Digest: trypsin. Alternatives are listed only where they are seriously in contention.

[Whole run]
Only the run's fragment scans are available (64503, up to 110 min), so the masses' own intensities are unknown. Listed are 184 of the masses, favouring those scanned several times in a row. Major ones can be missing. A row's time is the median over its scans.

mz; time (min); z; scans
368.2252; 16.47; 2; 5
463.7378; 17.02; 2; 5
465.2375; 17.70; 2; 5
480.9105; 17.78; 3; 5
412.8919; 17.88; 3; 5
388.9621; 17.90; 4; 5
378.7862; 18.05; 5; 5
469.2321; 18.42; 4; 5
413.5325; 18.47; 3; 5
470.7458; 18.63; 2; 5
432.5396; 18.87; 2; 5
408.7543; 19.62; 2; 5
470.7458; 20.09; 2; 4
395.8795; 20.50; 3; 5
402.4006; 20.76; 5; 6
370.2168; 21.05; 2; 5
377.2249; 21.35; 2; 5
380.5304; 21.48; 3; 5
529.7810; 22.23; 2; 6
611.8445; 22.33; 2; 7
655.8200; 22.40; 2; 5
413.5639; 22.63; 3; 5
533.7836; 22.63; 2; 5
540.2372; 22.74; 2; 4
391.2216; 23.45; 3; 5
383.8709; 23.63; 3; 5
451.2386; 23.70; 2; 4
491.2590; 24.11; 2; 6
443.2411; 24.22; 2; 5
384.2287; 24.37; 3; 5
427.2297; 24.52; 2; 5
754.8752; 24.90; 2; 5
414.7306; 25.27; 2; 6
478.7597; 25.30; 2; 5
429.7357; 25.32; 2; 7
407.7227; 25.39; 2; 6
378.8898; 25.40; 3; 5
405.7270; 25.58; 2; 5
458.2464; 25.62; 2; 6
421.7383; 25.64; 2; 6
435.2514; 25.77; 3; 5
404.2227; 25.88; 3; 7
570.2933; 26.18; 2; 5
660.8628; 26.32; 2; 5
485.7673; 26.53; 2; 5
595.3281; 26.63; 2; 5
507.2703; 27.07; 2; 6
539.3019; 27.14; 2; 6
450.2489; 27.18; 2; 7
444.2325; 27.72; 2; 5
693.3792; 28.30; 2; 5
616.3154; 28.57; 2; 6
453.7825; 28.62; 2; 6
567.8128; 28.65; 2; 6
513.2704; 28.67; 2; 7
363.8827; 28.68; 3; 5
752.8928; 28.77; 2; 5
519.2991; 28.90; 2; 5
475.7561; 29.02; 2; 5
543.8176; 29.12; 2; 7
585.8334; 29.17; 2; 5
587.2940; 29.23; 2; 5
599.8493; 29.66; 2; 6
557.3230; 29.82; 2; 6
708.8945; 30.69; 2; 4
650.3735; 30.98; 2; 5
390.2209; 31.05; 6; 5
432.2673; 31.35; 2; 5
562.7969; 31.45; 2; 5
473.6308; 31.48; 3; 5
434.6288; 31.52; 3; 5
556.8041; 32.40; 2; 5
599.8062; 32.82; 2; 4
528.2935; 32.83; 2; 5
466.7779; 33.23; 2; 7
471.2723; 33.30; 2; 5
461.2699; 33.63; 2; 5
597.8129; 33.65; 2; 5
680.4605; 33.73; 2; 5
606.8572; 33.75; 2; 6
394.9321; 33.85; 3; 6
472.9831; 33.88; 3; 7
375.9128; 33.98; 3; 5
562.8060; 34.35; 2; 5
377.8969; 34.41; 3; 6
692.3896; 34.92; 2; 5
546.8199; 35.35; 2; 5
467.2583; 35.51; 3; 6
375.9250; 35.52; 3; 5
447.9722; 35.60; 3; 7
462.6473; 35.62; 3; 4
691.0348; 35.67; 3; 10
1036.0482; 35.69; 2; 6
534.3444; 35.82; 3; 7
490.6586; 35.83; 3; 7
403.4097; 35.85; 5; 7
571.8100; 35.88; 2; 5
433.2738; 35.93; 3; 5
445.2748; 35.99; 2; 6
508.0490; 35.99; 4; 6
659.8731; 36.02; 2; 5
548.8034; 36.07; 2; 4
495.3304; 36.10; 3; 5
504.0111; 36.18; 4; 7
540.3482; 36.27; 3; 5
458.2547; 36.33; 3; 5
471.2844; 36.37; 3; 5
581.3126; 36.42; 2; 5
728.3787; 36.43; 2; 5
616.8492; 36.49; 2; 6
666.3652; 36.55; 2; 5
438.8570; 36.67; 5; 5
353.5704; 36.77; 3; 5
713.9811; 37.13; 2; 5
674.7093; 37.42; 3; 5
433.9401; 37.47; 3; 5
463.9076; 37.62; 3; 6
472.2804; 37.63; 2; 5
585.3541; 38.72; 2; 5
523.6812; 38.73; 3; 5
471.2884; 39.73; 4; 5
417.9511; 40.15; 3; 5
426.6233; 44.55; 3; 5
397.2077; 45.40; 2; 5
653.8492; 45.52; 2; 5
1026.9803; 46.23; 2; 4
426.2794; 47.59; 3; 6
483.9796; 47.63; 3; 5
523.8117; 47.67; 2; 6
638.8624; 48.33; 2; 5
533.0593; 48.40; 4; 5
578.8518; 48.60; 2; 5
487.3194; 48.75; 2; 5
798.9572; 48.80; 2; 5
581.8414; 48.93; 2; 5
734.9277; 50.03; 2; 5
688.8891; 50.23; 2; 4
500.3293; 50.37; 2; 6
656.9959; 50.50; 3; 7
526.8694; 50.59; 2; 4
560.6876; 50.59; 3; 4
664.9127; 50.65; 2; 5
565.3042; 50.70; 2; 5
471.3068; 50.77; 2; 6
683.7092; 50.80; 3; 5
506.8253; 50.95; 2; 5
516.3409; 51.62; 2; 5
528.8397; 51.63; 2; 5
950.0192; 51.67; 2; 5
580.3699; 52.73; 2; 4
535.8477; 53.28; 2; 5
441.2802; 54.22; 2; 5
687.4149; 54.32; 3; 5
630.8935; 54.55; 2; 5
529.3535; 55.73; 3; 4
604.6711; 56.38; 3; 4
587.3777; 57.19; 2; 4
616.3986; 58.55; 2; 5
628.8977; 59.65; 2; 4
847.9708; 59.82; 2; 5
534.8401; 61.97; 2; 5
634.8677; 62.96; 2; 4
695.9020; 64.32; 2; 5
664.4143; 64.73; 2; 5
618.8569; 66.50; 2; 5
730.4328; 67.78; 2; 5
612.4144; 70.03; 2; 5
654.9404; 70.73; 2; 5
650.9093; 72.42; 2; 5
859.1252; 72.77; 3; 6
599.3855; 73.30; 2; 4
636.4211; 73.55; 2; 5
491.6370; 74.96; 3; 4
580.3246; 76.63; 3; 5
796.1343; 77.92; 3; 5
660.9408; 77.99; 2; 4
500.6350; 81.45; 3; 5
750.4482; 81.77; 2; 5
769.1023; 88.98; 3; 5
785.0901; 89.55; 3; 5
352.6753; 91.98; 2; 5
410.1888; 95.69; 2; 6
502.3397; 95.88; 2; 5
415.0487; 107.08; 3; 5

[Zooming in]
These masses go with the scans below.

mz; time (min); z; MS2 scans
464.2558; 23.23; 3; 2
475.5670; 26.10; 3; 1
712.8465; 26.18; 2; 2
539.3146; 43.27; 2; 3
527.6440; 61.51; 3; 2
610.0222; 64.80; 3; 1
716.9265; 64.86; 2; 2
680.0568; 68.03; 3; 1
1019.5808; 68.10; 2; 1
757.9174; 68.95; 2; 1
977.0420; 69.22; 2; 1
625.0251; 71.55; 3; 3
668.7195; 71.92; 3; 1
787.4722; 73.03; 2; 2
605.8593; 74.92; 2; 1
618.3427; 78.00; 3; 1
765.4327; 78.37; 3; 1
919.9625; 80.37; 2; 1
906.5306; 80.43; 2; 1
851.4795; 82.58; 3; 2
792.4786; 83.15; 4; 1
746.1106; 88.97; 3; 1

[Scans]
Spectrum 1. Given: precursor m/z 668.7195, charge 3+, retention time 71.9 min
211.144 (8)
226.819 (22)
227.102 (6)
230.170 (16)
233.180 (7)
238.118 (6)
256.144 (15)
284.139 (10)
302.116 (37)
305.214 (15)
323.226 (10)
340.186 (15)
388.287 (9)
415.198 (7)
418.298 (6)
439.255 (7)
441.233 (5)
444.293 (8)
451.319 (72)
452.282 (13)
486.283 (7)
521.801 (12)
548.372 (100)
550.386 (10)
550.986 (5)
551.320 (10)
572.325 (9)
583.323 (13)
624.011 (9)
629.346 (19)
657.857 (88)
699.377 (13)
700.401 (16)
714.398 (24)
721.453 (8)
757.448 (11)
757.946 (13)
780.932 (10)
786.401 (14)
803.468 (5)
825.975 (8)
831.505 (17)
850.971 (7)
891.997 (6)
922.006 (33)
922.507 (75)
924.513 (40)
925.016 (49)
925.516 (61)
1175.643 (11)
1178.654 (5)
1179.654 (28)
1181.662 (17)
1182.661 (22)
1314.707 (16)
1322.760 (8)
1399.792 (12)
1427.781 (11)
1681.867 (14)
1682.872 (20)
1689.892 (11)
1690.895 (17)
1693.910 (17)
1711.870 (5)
Annotated peaks: cleaved tag at 305.214 | y4 at 444.293 | b1 at 452.282 | b2 at 583.323 | b8(2+) at 780.932 | y9 at 1322.760
What it could be: {"(tmtpro)-FMVSTEK(tmtpro)EVLGR": "good, 90%"}

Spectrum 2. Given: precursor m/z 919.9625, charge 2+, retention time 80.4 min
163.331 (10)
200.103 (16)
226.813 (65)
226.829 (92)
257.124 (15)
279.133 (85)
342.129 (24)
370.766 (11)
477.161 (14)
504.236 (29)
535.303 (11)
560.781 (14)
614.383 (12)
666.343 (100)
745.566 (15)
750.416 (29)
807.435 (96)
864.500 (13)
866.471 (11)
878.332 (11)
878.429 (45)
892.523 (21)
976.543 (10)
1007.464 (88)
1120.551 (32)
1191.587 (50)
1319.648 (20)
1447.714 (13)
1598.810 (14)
Annotated peaks: int(AQ) at 200.103 | int(QQ) at 257.124 | y2 at 279.133 | int(PDE) at 342.129 | b2 at 535.303 | b3 at 666.343 | b5 at 878.429 | b6 at 1007.464 | b7 at 1120.551 | b8 at 1191.587 | b9 at 1319.648 | b10 at 1447.714
What it could be: {"(tmtpro)-TEMPDELAQQIPY": "firm, 99%"}

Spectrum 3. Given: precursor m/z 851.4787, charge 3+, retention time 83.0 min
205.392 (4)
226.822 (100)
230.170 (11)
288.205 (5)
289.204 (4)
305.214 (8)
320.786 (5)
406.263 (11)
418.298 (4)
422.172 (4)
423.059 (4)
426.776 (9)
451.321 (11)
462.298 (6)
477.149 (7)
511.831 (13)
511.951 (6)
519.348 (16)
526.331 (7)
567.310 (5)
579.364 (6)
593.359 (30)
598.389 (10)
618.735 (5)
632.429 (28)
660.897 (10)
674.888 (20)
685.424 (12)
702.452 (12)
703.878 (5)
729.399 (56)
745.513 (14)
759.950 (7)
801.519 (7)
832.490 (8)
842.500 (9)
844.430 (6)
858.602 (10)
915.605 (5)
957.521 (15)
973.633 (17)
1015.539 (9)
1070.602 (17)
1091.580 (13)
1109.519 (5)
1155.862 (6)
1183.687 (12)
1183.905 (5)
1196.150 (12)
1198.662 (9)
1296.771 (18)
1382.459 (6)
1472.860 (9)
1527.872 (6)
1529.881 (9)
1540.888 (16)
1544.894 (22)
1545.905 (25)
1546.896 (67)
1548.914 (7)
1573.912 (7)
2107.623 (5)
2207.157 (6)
Annotated peaks: cleaved tag at 305.214 | b2(2+) at 426.776 | y1 at 451.321 | b3(2+) at 462.298 | b4(2+) at 511.831 | b5(2+) at 593.359 | y2 at 598.389 | b6(2+) at 674.888 | y3 at 685.424 | b8(2+) at 759.950 | y4 at 832.490 | y7 at 1091.580
What it could be: {"(tmtpro)-K(tmtpro)DAVYYLGSDFSFK(tmtpro)": "firm, 99%"}

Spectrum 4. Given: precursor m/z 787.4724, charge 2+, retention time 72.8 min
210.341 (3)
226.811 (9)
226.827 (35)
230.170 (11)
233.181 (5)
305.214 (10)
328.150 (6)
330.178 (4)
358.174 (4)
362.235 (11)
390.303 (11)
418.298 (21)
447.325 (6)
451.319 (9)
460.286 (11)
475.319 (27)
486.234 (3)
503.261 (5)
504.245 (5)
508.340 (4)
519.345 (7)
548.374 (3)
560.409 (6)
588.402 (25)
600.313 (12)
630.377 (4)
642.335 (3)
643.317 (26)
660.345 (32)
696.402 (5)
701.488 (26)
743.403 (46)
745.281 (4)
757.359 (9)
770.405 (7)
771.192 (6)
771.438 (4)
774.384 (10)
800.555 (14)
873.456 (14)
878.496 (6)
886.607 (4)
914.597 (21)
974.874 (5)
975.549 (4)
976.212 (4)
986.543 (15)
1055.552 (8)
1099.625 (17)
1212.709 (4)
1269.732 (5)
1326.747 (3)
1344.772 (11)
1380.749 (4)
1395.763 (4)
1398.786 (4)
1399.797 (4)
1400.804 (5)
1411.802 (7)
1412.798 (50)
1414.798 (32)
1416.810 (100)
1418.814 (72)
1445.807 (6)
Annotated peaks: cleaved tag at 305.214 | int(PPY) at 358.174 | b1 at 362.235 | a2 at 447.325 | b2 at 475.319 | int(PPYGA) at 486.234 | a3 at 560.409 | b3 at 588.402 | y6-NH3 at 643.317 | y6 at 660.345 | b4 at 701.488 | y7-NH3 at 757.359 | y7 at 774.384 | b5 at 800.555 | y8 at 873.456 | a6 at 886.607 | b6 at 914.597 | y9 at 986.543 | y10 at 1099.625 | y11 at 1212.709
What it could be: {"(tmtpro)-GLIIVNPPYGAR": "firm, 99%"}

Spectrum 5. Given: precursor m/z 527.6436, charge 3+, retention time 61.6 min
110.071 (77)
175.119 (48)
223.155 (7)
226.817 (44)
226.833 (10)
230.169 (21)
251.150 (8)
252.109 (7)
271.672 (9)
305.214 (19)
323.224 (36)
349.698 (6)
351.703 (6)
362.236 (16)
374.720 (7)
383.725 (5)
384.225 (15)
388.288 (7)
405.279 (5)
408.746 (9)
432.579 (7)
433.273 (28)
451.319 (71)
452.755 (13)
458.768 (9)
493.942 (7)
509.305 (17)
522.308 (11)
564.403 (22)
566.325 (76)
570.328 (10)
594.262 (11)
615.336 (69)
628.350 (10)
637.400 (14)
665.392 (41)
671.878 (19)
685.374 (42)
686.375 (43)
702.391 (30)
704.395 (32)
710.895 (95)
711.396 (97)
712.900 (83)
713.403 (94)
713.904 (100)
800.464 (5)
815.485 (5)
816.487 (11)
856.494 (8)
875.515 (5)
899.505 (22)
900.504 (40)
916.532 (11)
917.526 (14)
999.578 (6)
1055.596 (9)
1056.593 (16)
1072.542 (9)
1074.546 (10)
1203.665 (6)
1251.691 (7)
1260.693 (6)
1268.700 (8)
Annotated peaks: y1 at 175.119 | cleaved tag at 305.214 | y6(2+) at 351.703 | b1 at 362.236 | y8(2+) at 458.768 | b2 at 509.305 | b3 at 566.325 | y5-NH3 at 628.350 | a4 at 637.400 | b4 at 665.392 | y6-NH3 at 685.374 | y6 at 702.391 | y7 at 815.485 | y8-NH3 at 899.505 | y8 at 916.532 | y10-NH3 at 1055.596
What it could be: {"(tmtpro)-GFGVTLGNSLRR": "firm, 99%"}

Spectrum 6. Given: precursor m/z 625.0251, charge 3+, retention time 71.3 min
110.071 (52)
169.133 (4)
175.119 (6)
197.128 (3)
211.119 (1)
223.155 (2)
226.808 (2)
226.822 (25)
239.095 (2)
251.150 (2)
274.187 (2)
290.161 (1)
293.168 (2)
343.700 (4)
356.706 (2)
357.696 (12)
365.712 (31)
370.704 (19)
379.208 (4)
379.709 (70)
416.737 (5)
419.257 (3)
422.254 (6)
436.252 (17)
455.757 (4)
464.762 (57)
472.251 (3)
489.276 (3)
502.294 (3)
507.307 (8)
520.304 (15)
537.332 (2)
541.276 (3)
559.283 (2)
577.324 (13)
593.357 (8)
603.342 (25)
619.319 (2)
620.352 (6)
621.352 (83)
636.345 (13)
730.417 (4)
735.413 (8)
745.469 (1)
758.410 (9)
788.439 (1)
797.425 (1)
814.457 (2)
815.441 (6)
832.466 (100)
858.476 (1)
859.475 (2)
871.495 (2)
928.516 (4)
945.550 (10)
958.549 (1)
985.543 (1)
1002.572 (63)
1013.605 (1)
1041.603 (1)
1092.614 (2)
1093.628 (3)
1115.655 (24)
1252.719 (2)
Annotated peaks: immonium H at 110.071 | int(PV-CO) at 169.133 | y1 at 175.119 | int(PV) at 197.128 | int(HL-CO) at 223.155 | int(HL) at 251.150 | y2 at 274.187 | b5-H2O(2+) at 370.704 | b5(2+) at 379.709 | y7(2+) at 416.737 | b2 at 419.257 | b6(2+) at 436.252 | b7-H2O(2+) at 455.757 | b7(2+) at 464.762 | y4-NH3 at 472.251 | y4 at 489.276 | b3-H2O at 502.294 | b3 at 520.304 | int(PVFNT) at 559.283 | a4 at 593.357 | b4-H2O at 603.342 | y5-NH3 at 619.319 | b4 at 621.352 | y5 at 636.345 | a5 at 730.417 | y6 at 735.413 | b5 at 758.410 | y7-H2O at 814.457 | y7-NH3 at 815.441 | y7 at 832.466 | b6 at 871.495 | b7 at 928.516 | y8 at 945.550 | y9-NH3 at 985.543 | y9 at 1002.572 | a8 at 1013.605 | b8 at 1041.603 | y10 at 1115.655 | y11 at 1252.719
What it could be: {"(tmtpro)-GGTTHLGLPVFNTVR": "firm, 99%"}

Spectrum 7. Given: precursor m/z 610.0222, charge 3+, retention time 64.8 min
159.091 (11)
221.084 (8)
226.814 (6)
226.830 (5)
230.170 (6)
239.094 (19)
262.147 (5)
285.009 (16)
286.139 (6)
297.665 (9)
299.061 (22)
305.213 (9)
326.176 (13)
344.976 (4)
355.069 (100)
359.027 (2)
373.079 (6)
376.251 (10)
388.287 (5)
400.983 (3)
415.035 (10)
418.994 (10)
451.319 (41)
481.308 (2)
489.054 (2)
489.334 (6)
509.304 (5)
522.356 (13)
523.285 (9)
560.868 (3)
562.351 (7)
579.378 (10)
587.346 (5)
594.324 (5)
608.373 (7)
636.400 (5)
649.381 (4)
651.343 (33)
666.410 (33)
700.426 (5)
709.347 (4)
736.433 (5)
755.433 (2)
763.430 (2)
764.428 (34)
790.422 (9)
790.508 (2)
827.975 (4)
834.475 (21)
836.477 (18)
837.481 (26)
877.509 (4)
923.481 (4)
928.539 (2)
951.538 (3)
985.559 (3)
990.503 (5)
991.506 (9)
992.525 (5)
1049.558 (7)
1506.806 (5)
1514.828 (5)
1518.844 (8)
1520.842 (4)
Annotated peaks: int(IDG) at 286.139 | cleaved tag at 305.213 | b1 at 376.251 | y1 at 451.319 | b2 at 523.285 | y2-NH3 at 562.351 | y2 at 579.378 | b4-CH4SO at 587.346 | b3 at 594.324 | y3-NH3 at 649.381 | b4 at 651.343 | y3 at 666.410 | b5-CH4SO at 700.426 | a5 at 736.433 | b5 at 764.428 | b6 at 877.509 | b7-CH4SO at 928.539 | y6 at 951.538 | b8-CH4SO at 985.559 | b8 at 1049.558
What it could be: {"(tmtpro)-AM(ox)AGLIDGISQK(tmtpro)": "firm, 99%"}

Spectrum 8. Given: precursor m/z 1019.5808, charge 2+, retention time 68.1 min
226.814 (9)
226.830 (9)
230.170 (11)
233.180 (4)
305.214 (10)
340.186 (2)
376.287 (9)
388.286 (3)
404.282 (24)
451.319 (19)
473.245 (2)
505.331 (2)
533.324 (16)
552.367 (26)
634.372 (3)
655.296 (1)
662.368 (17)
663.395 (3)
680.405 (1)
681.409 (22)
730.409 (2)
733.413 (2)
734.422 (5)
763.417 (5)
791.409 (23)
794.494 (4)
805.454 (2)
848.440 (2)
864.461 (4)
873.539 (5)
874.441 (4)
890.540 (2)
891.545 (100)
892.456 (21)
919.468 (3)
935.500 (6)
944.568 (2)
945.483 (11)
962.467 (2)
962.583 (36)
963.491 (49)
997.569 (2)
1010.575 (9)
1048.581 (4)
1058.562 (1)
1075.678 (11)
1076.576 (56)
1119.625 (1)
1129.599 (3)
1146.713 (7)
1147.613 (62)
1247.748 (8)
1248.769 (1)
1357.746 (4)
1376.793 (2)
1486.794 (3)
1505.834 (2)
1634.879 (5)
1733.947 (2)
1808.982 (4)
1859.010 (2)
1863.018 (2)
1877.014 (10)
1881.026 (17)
Annotated peaks: cleaved tag at 305.214 | int(PIE) at 340.186 | a1 at 376.287 | b1 at 404.282 | y1 at 451.319 | a2 at 505.331 | b2 at 533.324 | y2 at 552.367 | a3 at 634.372 | b3 at 662.368 | y3-H2O at 663.395 | y3 at 681.409 | a4 at 763.417 | b4 at 791.409 | y4 at 794.494 | a5 at 864.461 | y5-H2O at 873.539 | b5-H2O at 874.441 | y5 at 891.545 | b5 at 892.456 | a6 at 935.500 | y6-H2O at 944.568 | b6-H2O at 945.483 | y6 at 962.583 | b6 at 963.491 | p-H2O(2+) at 1010.575 | a7 at 1048.581 | b7-H2O at 1058.562 | b7 at 1076.576 | a8 at 1119.625 | b8-H2O at 1129.599 | y8 at 1146.713 | b8 at 1147.613 | y9 at 1247.748 | b10 at 1357.746 | y10 at 1376.793 | b11 at 1486.794 | y11 at 1505.834 | y12 at 1634.879
What it could be: {"(tmtpro)-VEEETALAPIETK(tmtpro)": "firm, 99%"}

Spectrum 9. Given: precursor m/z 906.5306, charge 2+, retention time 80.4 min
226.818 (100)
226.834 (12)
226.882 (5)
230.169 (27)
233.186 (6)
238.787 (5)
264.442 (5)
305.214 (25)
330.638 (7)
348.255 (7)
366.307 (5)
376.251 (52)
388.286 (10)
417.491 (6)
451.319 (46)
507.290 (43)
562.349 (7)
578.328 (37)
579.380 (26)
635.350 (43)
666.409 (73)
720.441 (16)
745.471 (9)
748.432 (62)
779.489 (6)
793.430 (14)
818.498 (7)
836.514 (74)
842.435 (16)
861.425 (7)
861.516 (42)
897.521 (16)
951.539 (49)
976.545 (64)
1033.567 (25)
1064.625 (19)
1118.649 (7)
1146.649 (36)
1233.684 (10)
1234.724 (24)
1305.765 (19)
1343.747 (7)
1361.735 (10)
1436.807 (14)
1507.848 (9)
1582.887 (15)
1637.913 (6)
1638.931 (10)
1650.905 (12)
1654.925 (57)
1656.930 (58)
Against scan 7, the neutral mass is about 16.00 Da lighter. Recurring here: scan 7's b1, y1, y2, y3 and y6. Shifted by that mass: scan 7's b2 to 507.290, b3 to 578.328, b4 to 635.350, b5 to 748.432, b6 to 861.516.
Annotated peaks: cleaved tag at 305.214 | a1 at 348.255 | b1 at 376.251 | y1 at 451.319 | b2 at 507.290 | y2-NH3 at 562.349 | b3 at 578.328 | y2 at 579.380 | b4 at 635.350 | y3 at 666.409 | a5 at 720.441 | b5 at 748.432 | y4 at 779.489 | y5-H2O at 818.498 | y5 at 836.514 | b6 at 861.516 | p-H2O(2+) at 897.521 | y6 at 951.539 | b7 at 976.545 | b8 at 1033.567 | y7 at 1064.625 | a9 at 1118.649 | b9 at 1146.649 | b10 at 1233.684 | y9 at 1234.724 | y10 at 1305.765 | b11 at 1361.735 | y11 at 1436.807
What it could be: {"(tmtpro)-AMAGLIDGISQK(tmtpro)": "firm, 99%"}

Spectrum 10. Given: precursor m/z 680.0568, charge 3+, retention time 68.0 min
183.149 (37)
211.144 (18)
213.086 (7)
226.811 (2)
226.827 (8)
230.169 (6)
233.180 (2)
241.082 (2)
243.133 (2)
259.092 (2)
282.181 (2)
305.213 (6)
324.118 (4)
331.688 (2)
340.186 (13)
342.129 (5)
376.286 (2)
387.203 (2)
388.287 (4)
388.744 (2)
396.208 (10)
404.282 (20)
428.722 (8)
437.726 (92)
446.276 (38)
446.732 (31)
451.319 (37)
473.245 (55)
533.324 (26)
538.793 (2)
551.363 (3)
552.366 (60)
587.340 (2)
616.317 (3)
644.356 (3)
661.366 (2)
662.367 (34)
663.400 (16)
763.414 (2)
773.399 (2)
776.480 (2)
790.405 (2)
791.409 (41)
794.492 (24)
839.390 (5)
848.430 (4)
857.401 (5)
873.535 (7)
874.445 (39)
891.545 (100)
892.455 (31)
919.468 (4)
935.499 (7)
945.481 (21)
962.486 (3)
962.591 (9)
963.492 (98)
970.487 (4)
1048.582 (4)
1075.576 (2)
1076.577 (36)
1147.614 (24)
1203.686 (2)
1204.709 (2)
Same neutral mass as scan 8, in a different charge state and at about the same time. Shared peaks include that scan's b5, b6, b7, b8, y1, y2, y4 and y5.
Annotated peaks: int(PI-CO) at 183.149 | int(PI) at 211.144 | int(EE-H2O) at 241.082 | int(IE) at 243.133 | int(EE) at 259.092 | int(LAP) at 282.181 | cleaved tag at 305.213 | int(PIE) at 340.186 | a1 at 376.286 | y4-H2O(2+) at 388.744 | b1 at 404.282 | y5(2+) at 446.276 | y1 at 451.319 | b2 at 533.324 | y2 at 552.366 | b3-H2O at 644.356 | b3 at 662.367 | y3-H2O at 663.400 | a4 at 763.414 | b4-H2O at 773.399 | y4-H2O at 776.480 | b4 at 791.409 | y4 at 794.492 | y5-H2O at 873.535 | b5-H2O at 874.445 | y5 at 891.545 | b5 at 892.455 | a6 at 935.499 | b6-H2O at 945.481 | b6 at 963.492 | a7 at 1048.582 | b7 at 1076.577 | b8 at 1147.614
What it could be: {"(tmtpro)-VEEETALAPIETK(tmtpro)": "firm, 99%"}

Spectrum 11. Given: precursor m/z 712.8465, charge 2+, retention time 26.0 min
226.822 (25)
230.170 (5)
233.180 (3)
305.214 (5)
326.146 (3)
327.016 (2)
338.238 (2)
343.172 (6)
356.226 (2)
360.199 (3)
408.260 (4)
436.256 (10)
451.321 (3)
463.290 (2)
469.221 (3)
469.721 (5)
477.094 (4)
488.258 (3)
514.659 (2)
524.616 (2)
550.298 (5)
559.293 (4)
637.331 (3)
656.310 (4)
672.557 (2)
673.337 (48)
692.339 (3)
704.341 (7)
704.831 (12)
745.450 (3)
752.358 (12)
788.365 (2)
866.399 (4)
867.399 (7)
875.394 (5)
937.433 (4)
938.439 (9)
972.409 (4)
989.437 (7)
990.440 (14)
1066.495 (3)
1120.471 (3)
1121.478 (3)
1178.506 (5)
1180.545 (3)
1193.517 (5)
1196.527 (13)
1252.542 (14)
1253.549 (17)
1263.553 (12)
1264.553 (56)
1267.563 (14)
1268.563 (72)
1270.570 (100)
Annotated peaks: cleaved tag at 305.214 | y3-NH3 at 343.172 | y3 at 360.199 | a1 at 408.260 | b1 at 436.256 | y4 at 488.258 | b2 at 550.298 | y5 at 559.293 | b3 at 637.331 | y6-NH3 at 656.310 | y6 at 673.337 | p-NH3(2+) at 704.341 | b4 at 752.358 | y7 at 788.365 | b5 at 866.399 | y8 at 875.394 | b6 at 937.433 | y9-NH3 at 972.409 | y9 at 989.437
What it could be: {"(tmtpro)-MNSDNAQNAR": "firm, 99%"}

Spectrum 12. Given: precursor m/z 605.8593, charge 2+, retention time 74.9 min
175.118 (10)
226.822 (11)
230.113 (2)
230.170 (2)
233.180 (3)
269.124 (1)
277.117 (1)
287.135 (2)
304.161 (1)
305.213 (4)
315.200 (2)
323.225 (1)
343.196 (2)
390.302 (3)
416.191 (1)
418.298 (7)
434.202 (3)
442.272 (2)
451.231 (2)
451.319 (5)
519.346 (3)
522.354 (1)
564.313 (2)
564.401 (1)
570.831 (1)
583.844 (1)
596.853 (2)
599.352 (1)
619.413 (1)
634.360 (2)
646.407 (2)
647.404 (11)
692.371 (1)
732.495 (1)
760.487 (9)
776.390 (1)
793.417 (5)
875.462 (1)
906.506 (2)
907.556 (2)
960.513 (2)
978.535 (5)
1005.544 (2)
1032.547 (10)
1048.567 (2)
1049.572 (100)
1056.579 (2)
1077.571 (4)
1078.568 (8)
Annotated peaks: y1 at 175.118 | y2-NH3 at 287.135 | y2 at 304.161 | cleaved tag at 305.213 | int(TQL) at 343.196 | a1 at 390.302 | b1 at 418.298 | y3-NH3 at 434.202 | y3 at 451.231 | b2 at 519.346 | y4 at 564.313 | p-H2O(2+) at 596.853 | a3 at 619.413 | b3 at 647.404 | y5 at 692.371 | a4 at 732.495 | b4 at 760.487 | y6-NH3 at 776.390 | y6 at 793.417 | b5 at 907.556
What it could be: {"(tmtpro)-ITQLFER": "firm, 99%"}

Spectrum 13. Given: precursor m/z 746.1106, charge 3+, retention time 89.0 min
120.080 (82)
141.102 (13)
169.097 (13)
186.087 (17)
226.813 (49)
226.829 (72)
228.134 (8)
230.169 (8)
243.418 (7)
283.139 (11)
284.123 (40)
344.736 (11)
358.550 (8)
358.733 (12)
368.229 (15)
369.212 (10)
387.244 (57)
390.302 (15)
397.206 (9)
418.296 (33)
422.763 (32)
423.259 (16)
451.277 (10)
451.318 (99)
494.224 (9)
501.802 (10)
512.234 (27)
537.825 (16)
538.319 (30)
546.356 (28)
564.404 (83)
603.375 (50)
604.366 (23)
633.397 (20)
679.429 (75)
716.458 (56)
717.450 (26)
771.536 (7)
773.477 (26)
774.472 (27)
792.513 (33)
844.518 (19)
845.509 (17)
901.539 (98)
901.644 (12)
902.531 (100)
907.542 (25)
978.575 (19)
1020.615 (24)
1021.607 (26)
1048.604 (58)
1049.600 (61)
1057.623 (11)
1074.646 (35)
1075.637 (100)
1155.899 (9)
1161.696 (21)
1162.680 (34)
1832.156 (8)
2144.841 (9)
Annotated peaks: immonium F at 120.080 | int(PA-CO) at 141.102 | int(PA) at 169.097 | int(QG) at 186.087 | int(GIG) at 228.134 | int(PAN(deam)) at 284.123 | a1 at 390.302 | int(IPAN(deam)) at 397.206 | b1 at 418.296 | y1 at 451.318 | int(PAN(deam)LD) at 512.234 | y7(2+) at 538.319 | b2 at 546.356 | y2 at 564.404 | b3 at 603.375 | y3 at 679.429 | b4 at 716.458 | b5 at 773.477 | y4 at 792.513 | b6 at 844.518 | b7 at 901.539 | y5 at 907.542 | y6 at 978.575 | a8 at 1020.615 | b8 at 1048.604 | b8 13C at 1049.600 | y7-H2O at 1057.623 | y7 at 1075.637 | b9 at 1161.696
What it could be: {"(tmtpro)-IQGIGAGFIPAN(deam)LDLK(tmtpro)": "firm, 99%"}

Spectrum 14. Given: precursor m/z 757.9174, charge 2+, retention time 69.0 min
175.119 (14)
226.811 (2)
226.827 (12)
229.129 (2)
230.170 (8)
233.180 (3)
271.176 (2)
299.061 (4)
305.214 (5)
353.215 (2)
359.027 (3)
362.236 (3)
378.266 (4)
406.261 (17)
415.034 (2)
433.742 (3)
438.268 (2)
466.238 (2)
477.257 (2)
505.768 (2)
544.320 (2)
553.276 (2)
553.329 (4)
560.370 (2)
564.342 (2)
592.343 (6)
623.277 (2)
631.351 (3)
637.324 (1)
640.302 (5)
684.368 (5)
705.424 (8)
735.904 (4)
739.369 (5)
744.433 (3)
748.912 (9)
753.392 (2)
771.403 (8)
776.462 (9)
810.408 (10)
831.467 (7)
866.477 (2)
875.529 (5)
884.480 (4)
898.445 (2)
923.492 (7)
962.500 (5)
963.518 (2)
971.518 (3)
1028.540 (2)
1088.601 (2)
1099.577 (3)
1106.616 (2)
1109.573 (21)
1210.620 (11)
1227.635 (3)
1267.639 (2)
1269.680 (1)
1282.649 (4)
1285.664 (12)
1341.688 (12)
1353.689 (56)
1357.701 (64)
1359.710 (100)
Annotated peaks: y1 at 175.119 | y2-NH3 at 271.176 | cleaved tag at 305.214 | a1 at 378.266 | b1 at 406.261 | y5 at 544.320 | b2 at 553.329 | y6 at 631.351 | b3 at 684.368 | y7 at 744.433 | p-H2O(2+) at 748.912 | b4-H2O at 753.392 | b4 at 771.403 | y8 at 831.467 | b5-H2O at 866.477 | b5 at 884.480 | y9 at 962.500 | b6 at 971.518 | b7 at 1028.540 | b8 at 1099.577 | y10 at 1109.573 | b9 at 1227.635
What it could be: {"(tmtpro)-TFMSISGAQIR": "firm, 99%"}
Further peaks fit a co-eluting peptide: (tmtpro)-TWLAVSSGYAR (2+), giving y4 at 466.238 | b2 at 592.343 | y6 at 640.302 | b3 at 705.424 | y7 at 739.369 | b4 at 776.462 | y8 at 810.408 | b5 at 875.529 | y9 at 923.492 | b8 at 1106.616 | b9 at 1269.680

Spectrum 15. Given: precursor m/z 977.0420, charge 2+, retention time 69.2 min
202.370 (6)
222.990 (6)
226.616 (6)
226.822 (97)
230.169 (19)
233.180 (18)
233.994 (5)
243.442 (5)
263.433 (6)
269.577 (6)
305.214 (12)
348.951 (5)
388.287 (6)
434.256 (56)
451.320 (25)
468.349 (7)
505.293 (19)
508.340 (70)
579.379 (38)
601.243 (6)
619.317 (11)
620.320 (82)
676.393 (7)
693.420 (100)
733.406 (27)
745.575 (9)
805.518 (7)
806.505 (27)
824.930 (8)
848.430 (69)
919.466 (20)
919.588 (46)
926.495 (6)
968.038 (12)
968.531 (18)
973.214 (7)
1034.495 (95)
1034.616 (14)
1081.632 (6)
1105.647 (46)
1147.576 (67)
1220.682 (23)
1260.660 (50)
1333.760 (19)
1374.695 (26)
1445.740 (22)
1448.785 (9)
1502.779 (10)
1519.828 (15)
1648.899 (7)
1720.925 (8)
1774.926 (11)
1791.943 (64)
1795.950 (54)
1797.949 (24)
Annotated peaks: cleaved tag at 305.214 | b1 at 434.256 | y1 at 451.320 | b2 at 505.293 | y2 at 508.340 | y3 at 579.379 | b3 at 620.320 | y4-NH3 at 676.393 | y4 at 693.420 | b4 at 733.406 | y5 at 806.505 | b5 at 848.430 | b6 at 919.466 | y6 at 919.588 | p-H2O(2+) at 968.038 | p-NH3(2+) at 968.531 | b7 at 1034.495 | y7 at 1034.616 | y8 at 1105.647 | b8 at 1147.576 | y9 at 1220.682 | b9 at 1260.660 | y10 at 1333.760 | b10 at 1374.695 | b11 at 1445.740 | y11 at 1448.785 | y12 at 1519.828
What it could be: {"(tmtpro)-EADIDADLINAGK(tmtpro)": "firm, 99%"}

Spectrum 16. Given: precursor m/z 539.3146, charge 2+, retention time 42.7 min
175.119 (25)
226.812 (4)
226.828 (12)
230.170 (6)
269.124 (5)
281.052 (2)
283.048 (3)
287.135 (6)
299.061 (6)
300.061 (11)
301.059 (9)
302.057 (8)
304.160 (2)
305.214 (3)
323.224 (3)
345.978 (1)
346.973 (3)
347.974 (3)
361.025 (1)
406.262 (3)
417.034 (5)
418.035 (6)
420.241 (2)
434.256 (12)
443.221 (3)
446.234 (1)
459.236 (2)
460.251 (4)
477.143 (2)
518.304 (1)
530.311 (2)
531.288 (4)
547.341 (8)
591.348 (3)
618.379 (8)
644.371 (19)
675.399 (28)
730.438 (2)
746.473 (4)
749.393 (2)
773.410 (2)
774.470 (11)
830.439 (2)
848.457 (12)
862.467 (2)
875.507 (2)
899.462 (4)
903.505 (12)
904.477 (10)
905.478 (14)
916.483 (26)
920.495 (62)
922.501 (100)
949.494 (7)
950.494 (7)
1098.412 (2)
Annotated peaks: y1 at 175.119 | y2-NH3 at 287.135 | y2 at 304.160 | cleaved tag at 305.214 | a1 at 406.262 | b1 at 434.256 | y4-NH3 at 443.221 | y4 at 460.251 | p-H2O(2+) at 530.311 | y5 at 531.288 | b2 at 547.341 | b3 at 618.379 | y6 at 644.371 | b4 at 675.399 | a5 at 746.473 | b5 at 774.470 | b6 at 903.505
What it could be: {"(tmtpro)-ELAGVER": "firm, 99%"}

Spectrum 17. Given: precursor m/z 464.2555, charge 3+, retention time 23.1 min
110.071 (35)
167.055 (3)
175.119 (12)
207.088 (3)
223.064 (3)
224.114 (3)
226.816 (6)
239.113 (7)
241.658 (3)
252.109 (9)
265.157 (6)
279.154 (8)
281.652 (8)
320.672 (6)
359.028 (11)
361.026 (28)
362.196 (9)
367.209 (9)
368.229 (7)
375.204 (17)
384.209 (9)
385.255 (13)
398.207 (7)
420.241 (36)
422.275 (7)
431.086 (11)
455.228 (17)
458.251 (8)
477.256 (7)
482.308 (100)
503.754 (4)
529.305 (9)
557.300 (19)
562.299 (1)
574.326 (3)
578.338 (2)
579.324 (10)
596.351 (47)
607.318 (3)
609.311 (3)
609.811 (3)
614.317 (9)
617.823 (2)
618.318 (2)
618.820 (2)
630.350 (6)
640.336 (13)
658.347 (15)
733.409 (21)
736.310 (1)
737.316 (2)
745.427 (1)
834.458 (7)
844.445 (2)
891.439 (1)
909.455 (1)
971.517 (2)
Annotated peaks: immonium H at 110.071 | y1 at 175.119 | int(HN-CO) at 224.114 | int(HT) at 239.113 | y4(2+) at 241.658 | int(HN) at 252.109 | b2(2+) at 279.154 | b3-H2O(2+) at 320.672 | y6(2+) at 367.209 | y3-NH3 at 368.229 | y3 at 385.255 | b4(2+) at 398.207 | b1 at 420.241 | b5(2+) at 455.228 | p-H2O(3+) at 458.251 | y8-H2O(2+) at 477.256 | y4 at 482.308 | b6(2+) at 503.754 | a2 at 529.305 | b2 at 557.300 | y5-NH3 at 579.324 | y5 at 596.351 | a3 at 630.350 | b3-H2O at 640.336 | b3 at 658.347 | y6 at 733.409 | y7 at 834.458 | b5-H2O at 891.439 | b5 at 909.455 | y8 at 971.517
What it could be: {"(tmtpro)-DHTHNPPIR": "firm, 99%"}

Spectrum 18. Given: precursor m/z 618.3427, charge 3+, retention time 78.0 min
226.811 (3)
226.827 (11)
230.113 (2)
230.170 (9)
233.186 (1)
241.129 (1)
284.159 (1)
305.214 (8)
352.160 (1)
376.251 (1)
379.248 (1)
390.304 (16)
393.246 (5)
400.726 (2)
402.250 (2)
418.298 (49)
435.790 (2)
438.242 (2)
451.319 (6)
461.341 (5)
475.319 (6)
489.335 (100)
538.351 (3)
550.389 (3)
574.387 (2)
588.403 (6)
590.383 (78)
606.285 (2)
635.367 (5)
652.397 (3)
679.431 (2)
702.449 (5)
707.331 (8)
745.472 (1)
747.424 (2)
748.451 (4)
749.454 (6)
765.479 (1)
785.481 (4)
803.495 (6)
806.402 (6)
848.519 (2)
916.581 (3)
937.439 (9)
Annotated peaks: cleaved tag at 305.214 | a1 at 390.304 | b1 at 418.298 | b2 at 475.319 | b3 at 588.403 | y5 at 606.285 | b4 at 702.449 | y6 at 707.331 | b5-H2O at 785.481 | b5 at 803.495 | y7 at 806.402 | b6 at 916.581 | y8 at 937.439
What it could be: {"(tmtpro)-LGLNTLMVTTNTDR": "firm, 99%"}

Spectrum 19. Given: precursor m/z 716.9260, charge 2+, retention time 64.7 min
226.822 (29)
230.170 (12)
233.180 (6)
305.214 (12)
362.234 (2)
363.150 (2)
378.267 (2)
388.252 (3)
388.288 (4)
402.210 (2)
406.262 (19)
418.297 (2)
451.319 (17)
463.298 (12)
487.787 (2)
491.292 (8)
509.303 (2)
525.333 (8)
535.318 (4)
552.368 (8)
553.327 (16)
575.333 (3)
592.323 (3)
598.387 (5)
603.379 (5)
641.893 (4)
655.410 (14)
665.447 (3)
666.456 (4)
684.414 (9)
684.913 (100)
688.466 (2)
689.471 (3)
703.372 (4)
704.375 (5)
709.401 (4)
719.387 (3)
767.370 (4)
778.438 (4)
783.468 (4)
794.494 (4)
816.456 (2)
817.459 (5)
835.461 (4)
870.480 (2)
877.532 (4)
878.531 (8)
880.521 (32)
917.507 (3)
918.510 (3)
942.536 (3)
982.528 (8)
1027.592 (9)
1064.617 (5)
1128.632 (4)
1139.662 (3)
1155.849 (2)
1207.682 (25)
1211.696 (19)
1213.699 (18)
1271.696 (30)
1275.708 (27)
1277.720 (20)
Annotated peaks: cleaved tag at 305.214 | a1 at 378.267 | b1 at 406.262 | y1 at 451.319 | a2 at 525.333 | b2-H2O at 535.318 | b2 at 553.327 | y2 at 598.387 | y3 at 655.410 | b4 at 778.438 | y4 at 783.468 | b5-H2O at 817.459 | b5 at 835.461 | y5 at 880.521 | b6 at 982.528 | y6 at 1027.592
What it could be: {"(tmtpro)-TFPQGFK(tmtpro)": "firm, 99%"}

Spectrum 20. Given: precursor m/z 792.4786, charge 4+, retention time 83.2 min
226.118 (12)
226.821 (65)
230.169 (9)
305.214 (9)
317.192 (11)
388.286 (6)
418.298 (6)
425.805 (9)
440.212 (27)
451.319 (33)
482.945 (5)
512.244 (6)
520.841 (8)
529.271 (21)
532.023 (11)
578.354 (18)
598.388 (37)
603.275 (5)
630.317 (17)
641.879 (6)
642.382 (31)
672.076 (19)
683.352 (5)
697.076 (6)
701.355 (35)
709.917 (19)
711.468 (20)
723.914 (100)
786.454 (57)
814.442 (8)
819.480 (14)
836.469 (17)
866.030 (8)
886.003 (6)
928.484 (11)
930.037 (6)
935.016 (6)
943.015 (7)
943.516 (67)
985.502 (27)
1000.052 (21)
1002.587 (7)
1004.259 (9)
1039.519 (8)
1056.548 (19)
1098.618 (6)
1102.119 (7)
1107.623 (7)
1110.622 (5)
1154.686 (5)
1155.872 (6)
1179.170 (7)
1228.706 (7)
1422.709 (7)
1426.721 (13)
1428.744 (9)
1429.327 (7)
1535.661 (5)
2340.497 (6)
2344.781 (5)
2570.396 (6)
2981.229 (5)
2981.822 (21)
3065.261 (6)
Annotated peaks: cleaved tag at 305.214 | b1 at 418.298 | b2(2+) at 425.805 | y1 at 451.319 | b6(3+) at 532.023 | y2 at 598.388 | b9(3+) at 672.076 | y3 at 711.468 | b12(3+) at 786.454 | b13(3+) at 819.480 | y13-NH3(2+) at 1102.119 | y13(2+) at 1110.622 | b12(2+) at 1179.170 | b13(2+) at 1228.706
What it could be: {"(tmtpro)-LK(tmtpro)PVK(tmtpro)DYQEIDDVLFK(tmtpro)": "firm, 99%"}

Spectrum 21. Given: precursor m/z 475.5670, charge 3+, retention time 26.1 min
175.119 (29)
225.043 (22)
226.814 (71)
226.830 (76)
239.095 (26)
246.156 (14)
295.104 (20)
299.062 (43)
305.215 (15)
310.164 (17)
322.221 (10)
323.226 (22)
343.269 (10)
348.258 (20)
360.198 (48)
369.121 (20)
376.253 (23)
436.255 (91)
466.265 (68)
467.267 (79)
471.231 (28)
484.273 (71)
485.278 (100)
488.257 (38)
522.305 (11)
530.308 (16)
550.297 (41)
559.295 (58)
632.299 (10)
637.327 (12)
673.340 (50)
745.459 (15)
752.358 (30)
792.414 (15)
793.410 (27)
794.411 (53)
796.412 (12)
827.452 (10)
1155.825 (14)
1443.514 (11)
Same neutral mass as scan 11, at another charge and at about the same time. The peaks in common include that scan's b1, b2, b3, b4, y3, y4, y5 and y6.
Annotated peaks: y1 at 175.119 | y2 at 246.156 | cleaved tag at 305.215 | y3 at 360.198 | b1 at 436.255 | y4-NH3 at 471.231 | y4 at 488.257 | a2 at 522.305 | b2 at 550.297 | y5 at 559.295 | b3 at 637.327 | y6 at 673.340 | b4 at 752.358
What it could be: {"(tmtpro)-MNSDNAQNAR": "firm, 99%"}

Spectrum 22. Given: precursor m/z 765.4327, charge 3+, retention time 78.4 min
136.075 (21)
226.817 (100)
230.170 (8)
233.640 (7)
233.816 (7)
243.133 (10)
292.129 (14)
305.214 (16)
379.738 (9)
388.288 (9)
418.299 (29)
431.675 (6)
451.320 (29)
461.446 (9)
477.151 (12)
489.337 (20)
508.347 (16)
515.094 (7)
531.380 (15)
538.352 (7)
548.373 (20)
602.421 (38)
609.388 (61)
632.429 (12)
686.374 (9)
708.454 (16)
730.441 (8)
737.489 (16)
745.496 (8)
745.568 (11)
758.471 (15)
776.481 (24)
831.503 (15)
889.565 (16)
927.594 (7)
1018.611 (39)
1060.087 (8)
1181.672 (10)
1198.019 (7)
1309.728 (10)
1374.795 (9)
Annotated peaks: immonium Y at 136.075 | int(LE) at 243.133 | int(YQ) at 292.129 | cleaved tag at 305.214 | b1 at 418.299 | y1 at 451.320 | y2 at 508.347 | b2 at 531.380 | y3 at 609.388 | b3 at 632.429 | y4 at 708.454 | b5-H2O at 758.471 | b5 at 776.481 | b6 at 889.565 | b7 at 1018.611 | b8 at 1181.672 | b9 at 1309.728
What it could be: {"(tmtpro)-LITGSLEYQYNVTGK(tmtpro)": "firm, 99%"}

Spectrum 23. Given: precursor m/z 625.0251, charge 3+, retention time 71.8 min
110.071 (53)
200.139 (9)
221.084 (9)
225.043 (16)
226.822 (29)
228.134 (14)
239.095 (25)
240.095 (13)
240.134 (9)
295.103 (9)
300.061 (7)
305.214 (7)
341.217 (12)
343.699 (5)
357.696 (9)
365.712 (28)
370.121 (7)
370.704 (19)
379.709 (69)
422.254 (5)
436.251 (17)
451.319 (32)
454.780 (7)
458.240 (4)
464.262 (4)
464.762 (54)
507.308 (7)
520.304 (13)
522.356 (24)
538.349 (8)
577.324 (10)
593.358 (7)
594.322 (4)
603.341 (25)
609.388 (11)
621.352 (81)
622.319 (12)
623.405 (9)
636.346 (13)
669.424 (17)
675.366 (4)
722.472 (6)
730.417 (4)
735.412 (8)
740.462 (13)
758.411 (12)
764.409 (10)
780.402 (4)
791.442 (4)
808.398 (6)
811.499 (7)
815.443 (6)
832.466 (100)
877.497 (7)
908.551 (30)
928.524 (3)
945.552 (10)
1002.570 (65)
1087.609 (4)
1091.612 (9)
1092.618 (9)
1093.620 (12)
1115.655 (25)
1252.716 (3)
The same precursor as scan 6. The peaks in common include that scan's b7(2+), y5, y6, y7, y8, y9, y10 and y11.
Annotated peaks: immonium H at 110.071 | cleaved tag at 305.214 | b5-H2O(2+) at 370.704 | b5(2+) at 379.709 | b6(2+) at 436.251 | int(PVFN) at 458.240 | b7(2+) at 464.762 | b3 at 520.304 | a4 at 593.358 | b4-H2O at 603.341 | b4 at 621.352 | y5 at 636.346 | a5 at 730.417 | y6 at 735.412 | b5 at 758.411 | b13-H2O(2+) at 791.442 | y7-NH3 at 815.443 | y7 at 832.466 | b7 at 928.524 | y8 at 945.552 | y9 at 1002.570 | y10 at 1115.655 | y11 at 1252.716
What it could be: {"(tmtpro)-GGTTHLGLPVFNTVR": "firm, 99%"}

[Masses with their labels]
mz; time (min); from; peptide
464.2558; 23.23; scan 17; (tmtpro)-DHTHNPPIR
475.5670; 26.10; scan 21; (tmtpro)-MNSDNAQNAR
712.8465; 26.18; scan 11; (tmtpro)-MNSDNAQNAR
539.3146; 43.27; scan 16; (tmtpro)-ELAGVER
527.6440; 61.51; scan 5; (tmtpro)-GFGVTLGNSLRR
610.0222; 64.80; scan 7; (tmtpro)-AM(ox)AGLIDGISQK(tmtpro)
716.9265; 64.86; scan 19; (tmtpro)-TFPQGFK(tmtpro)
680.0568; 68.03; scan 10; (tmtpro)-VEEETALAPIETK(tmtpro)
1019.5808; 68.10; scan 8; (tmtpro)-VEEETALAPIETK(tmtpro)
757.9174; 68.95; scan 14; (tmtpro)-TFMSISGAQIR
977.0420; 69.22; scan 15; (tmtpro)-EADIDADLINAGK(tmtpro)
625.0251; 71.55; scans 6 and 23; (tmtpro)-GGTTHLGLPVFNTVR
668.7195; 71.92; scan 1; (tmtpro)-FMVSTEK(tmtpro)EVLGR
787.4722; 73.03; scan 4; (tmtpro)-GLIIVNPPYGAR
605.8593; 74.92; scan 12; (tmtpro)-ITQLFER
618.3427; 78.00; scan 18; (tmtpro)-LGLNTLMVTTNTDR
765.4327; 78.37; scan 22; (tmtpro)-LITGSLEYQYNVTGK(tmtpro)
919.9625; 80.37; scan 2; (tmtpro)-TEMPDELAQQIPY
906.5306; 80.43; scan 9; (tmtpro)-AMAGLIDGISQK(tmtpro)
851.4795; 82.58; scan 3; (tmtpro)-K(tmtpro)DAVYYLGSDFSFK(tmtpro)
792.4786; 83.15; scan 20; (tmtpro)-LK(tmtpro)PVK(tmtpro)DYQEIDDVLFK(tmtpro)
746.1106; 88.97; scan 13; (tmtpro)-IQGIGAGFIPAN(deam)LDLK(tmtpro)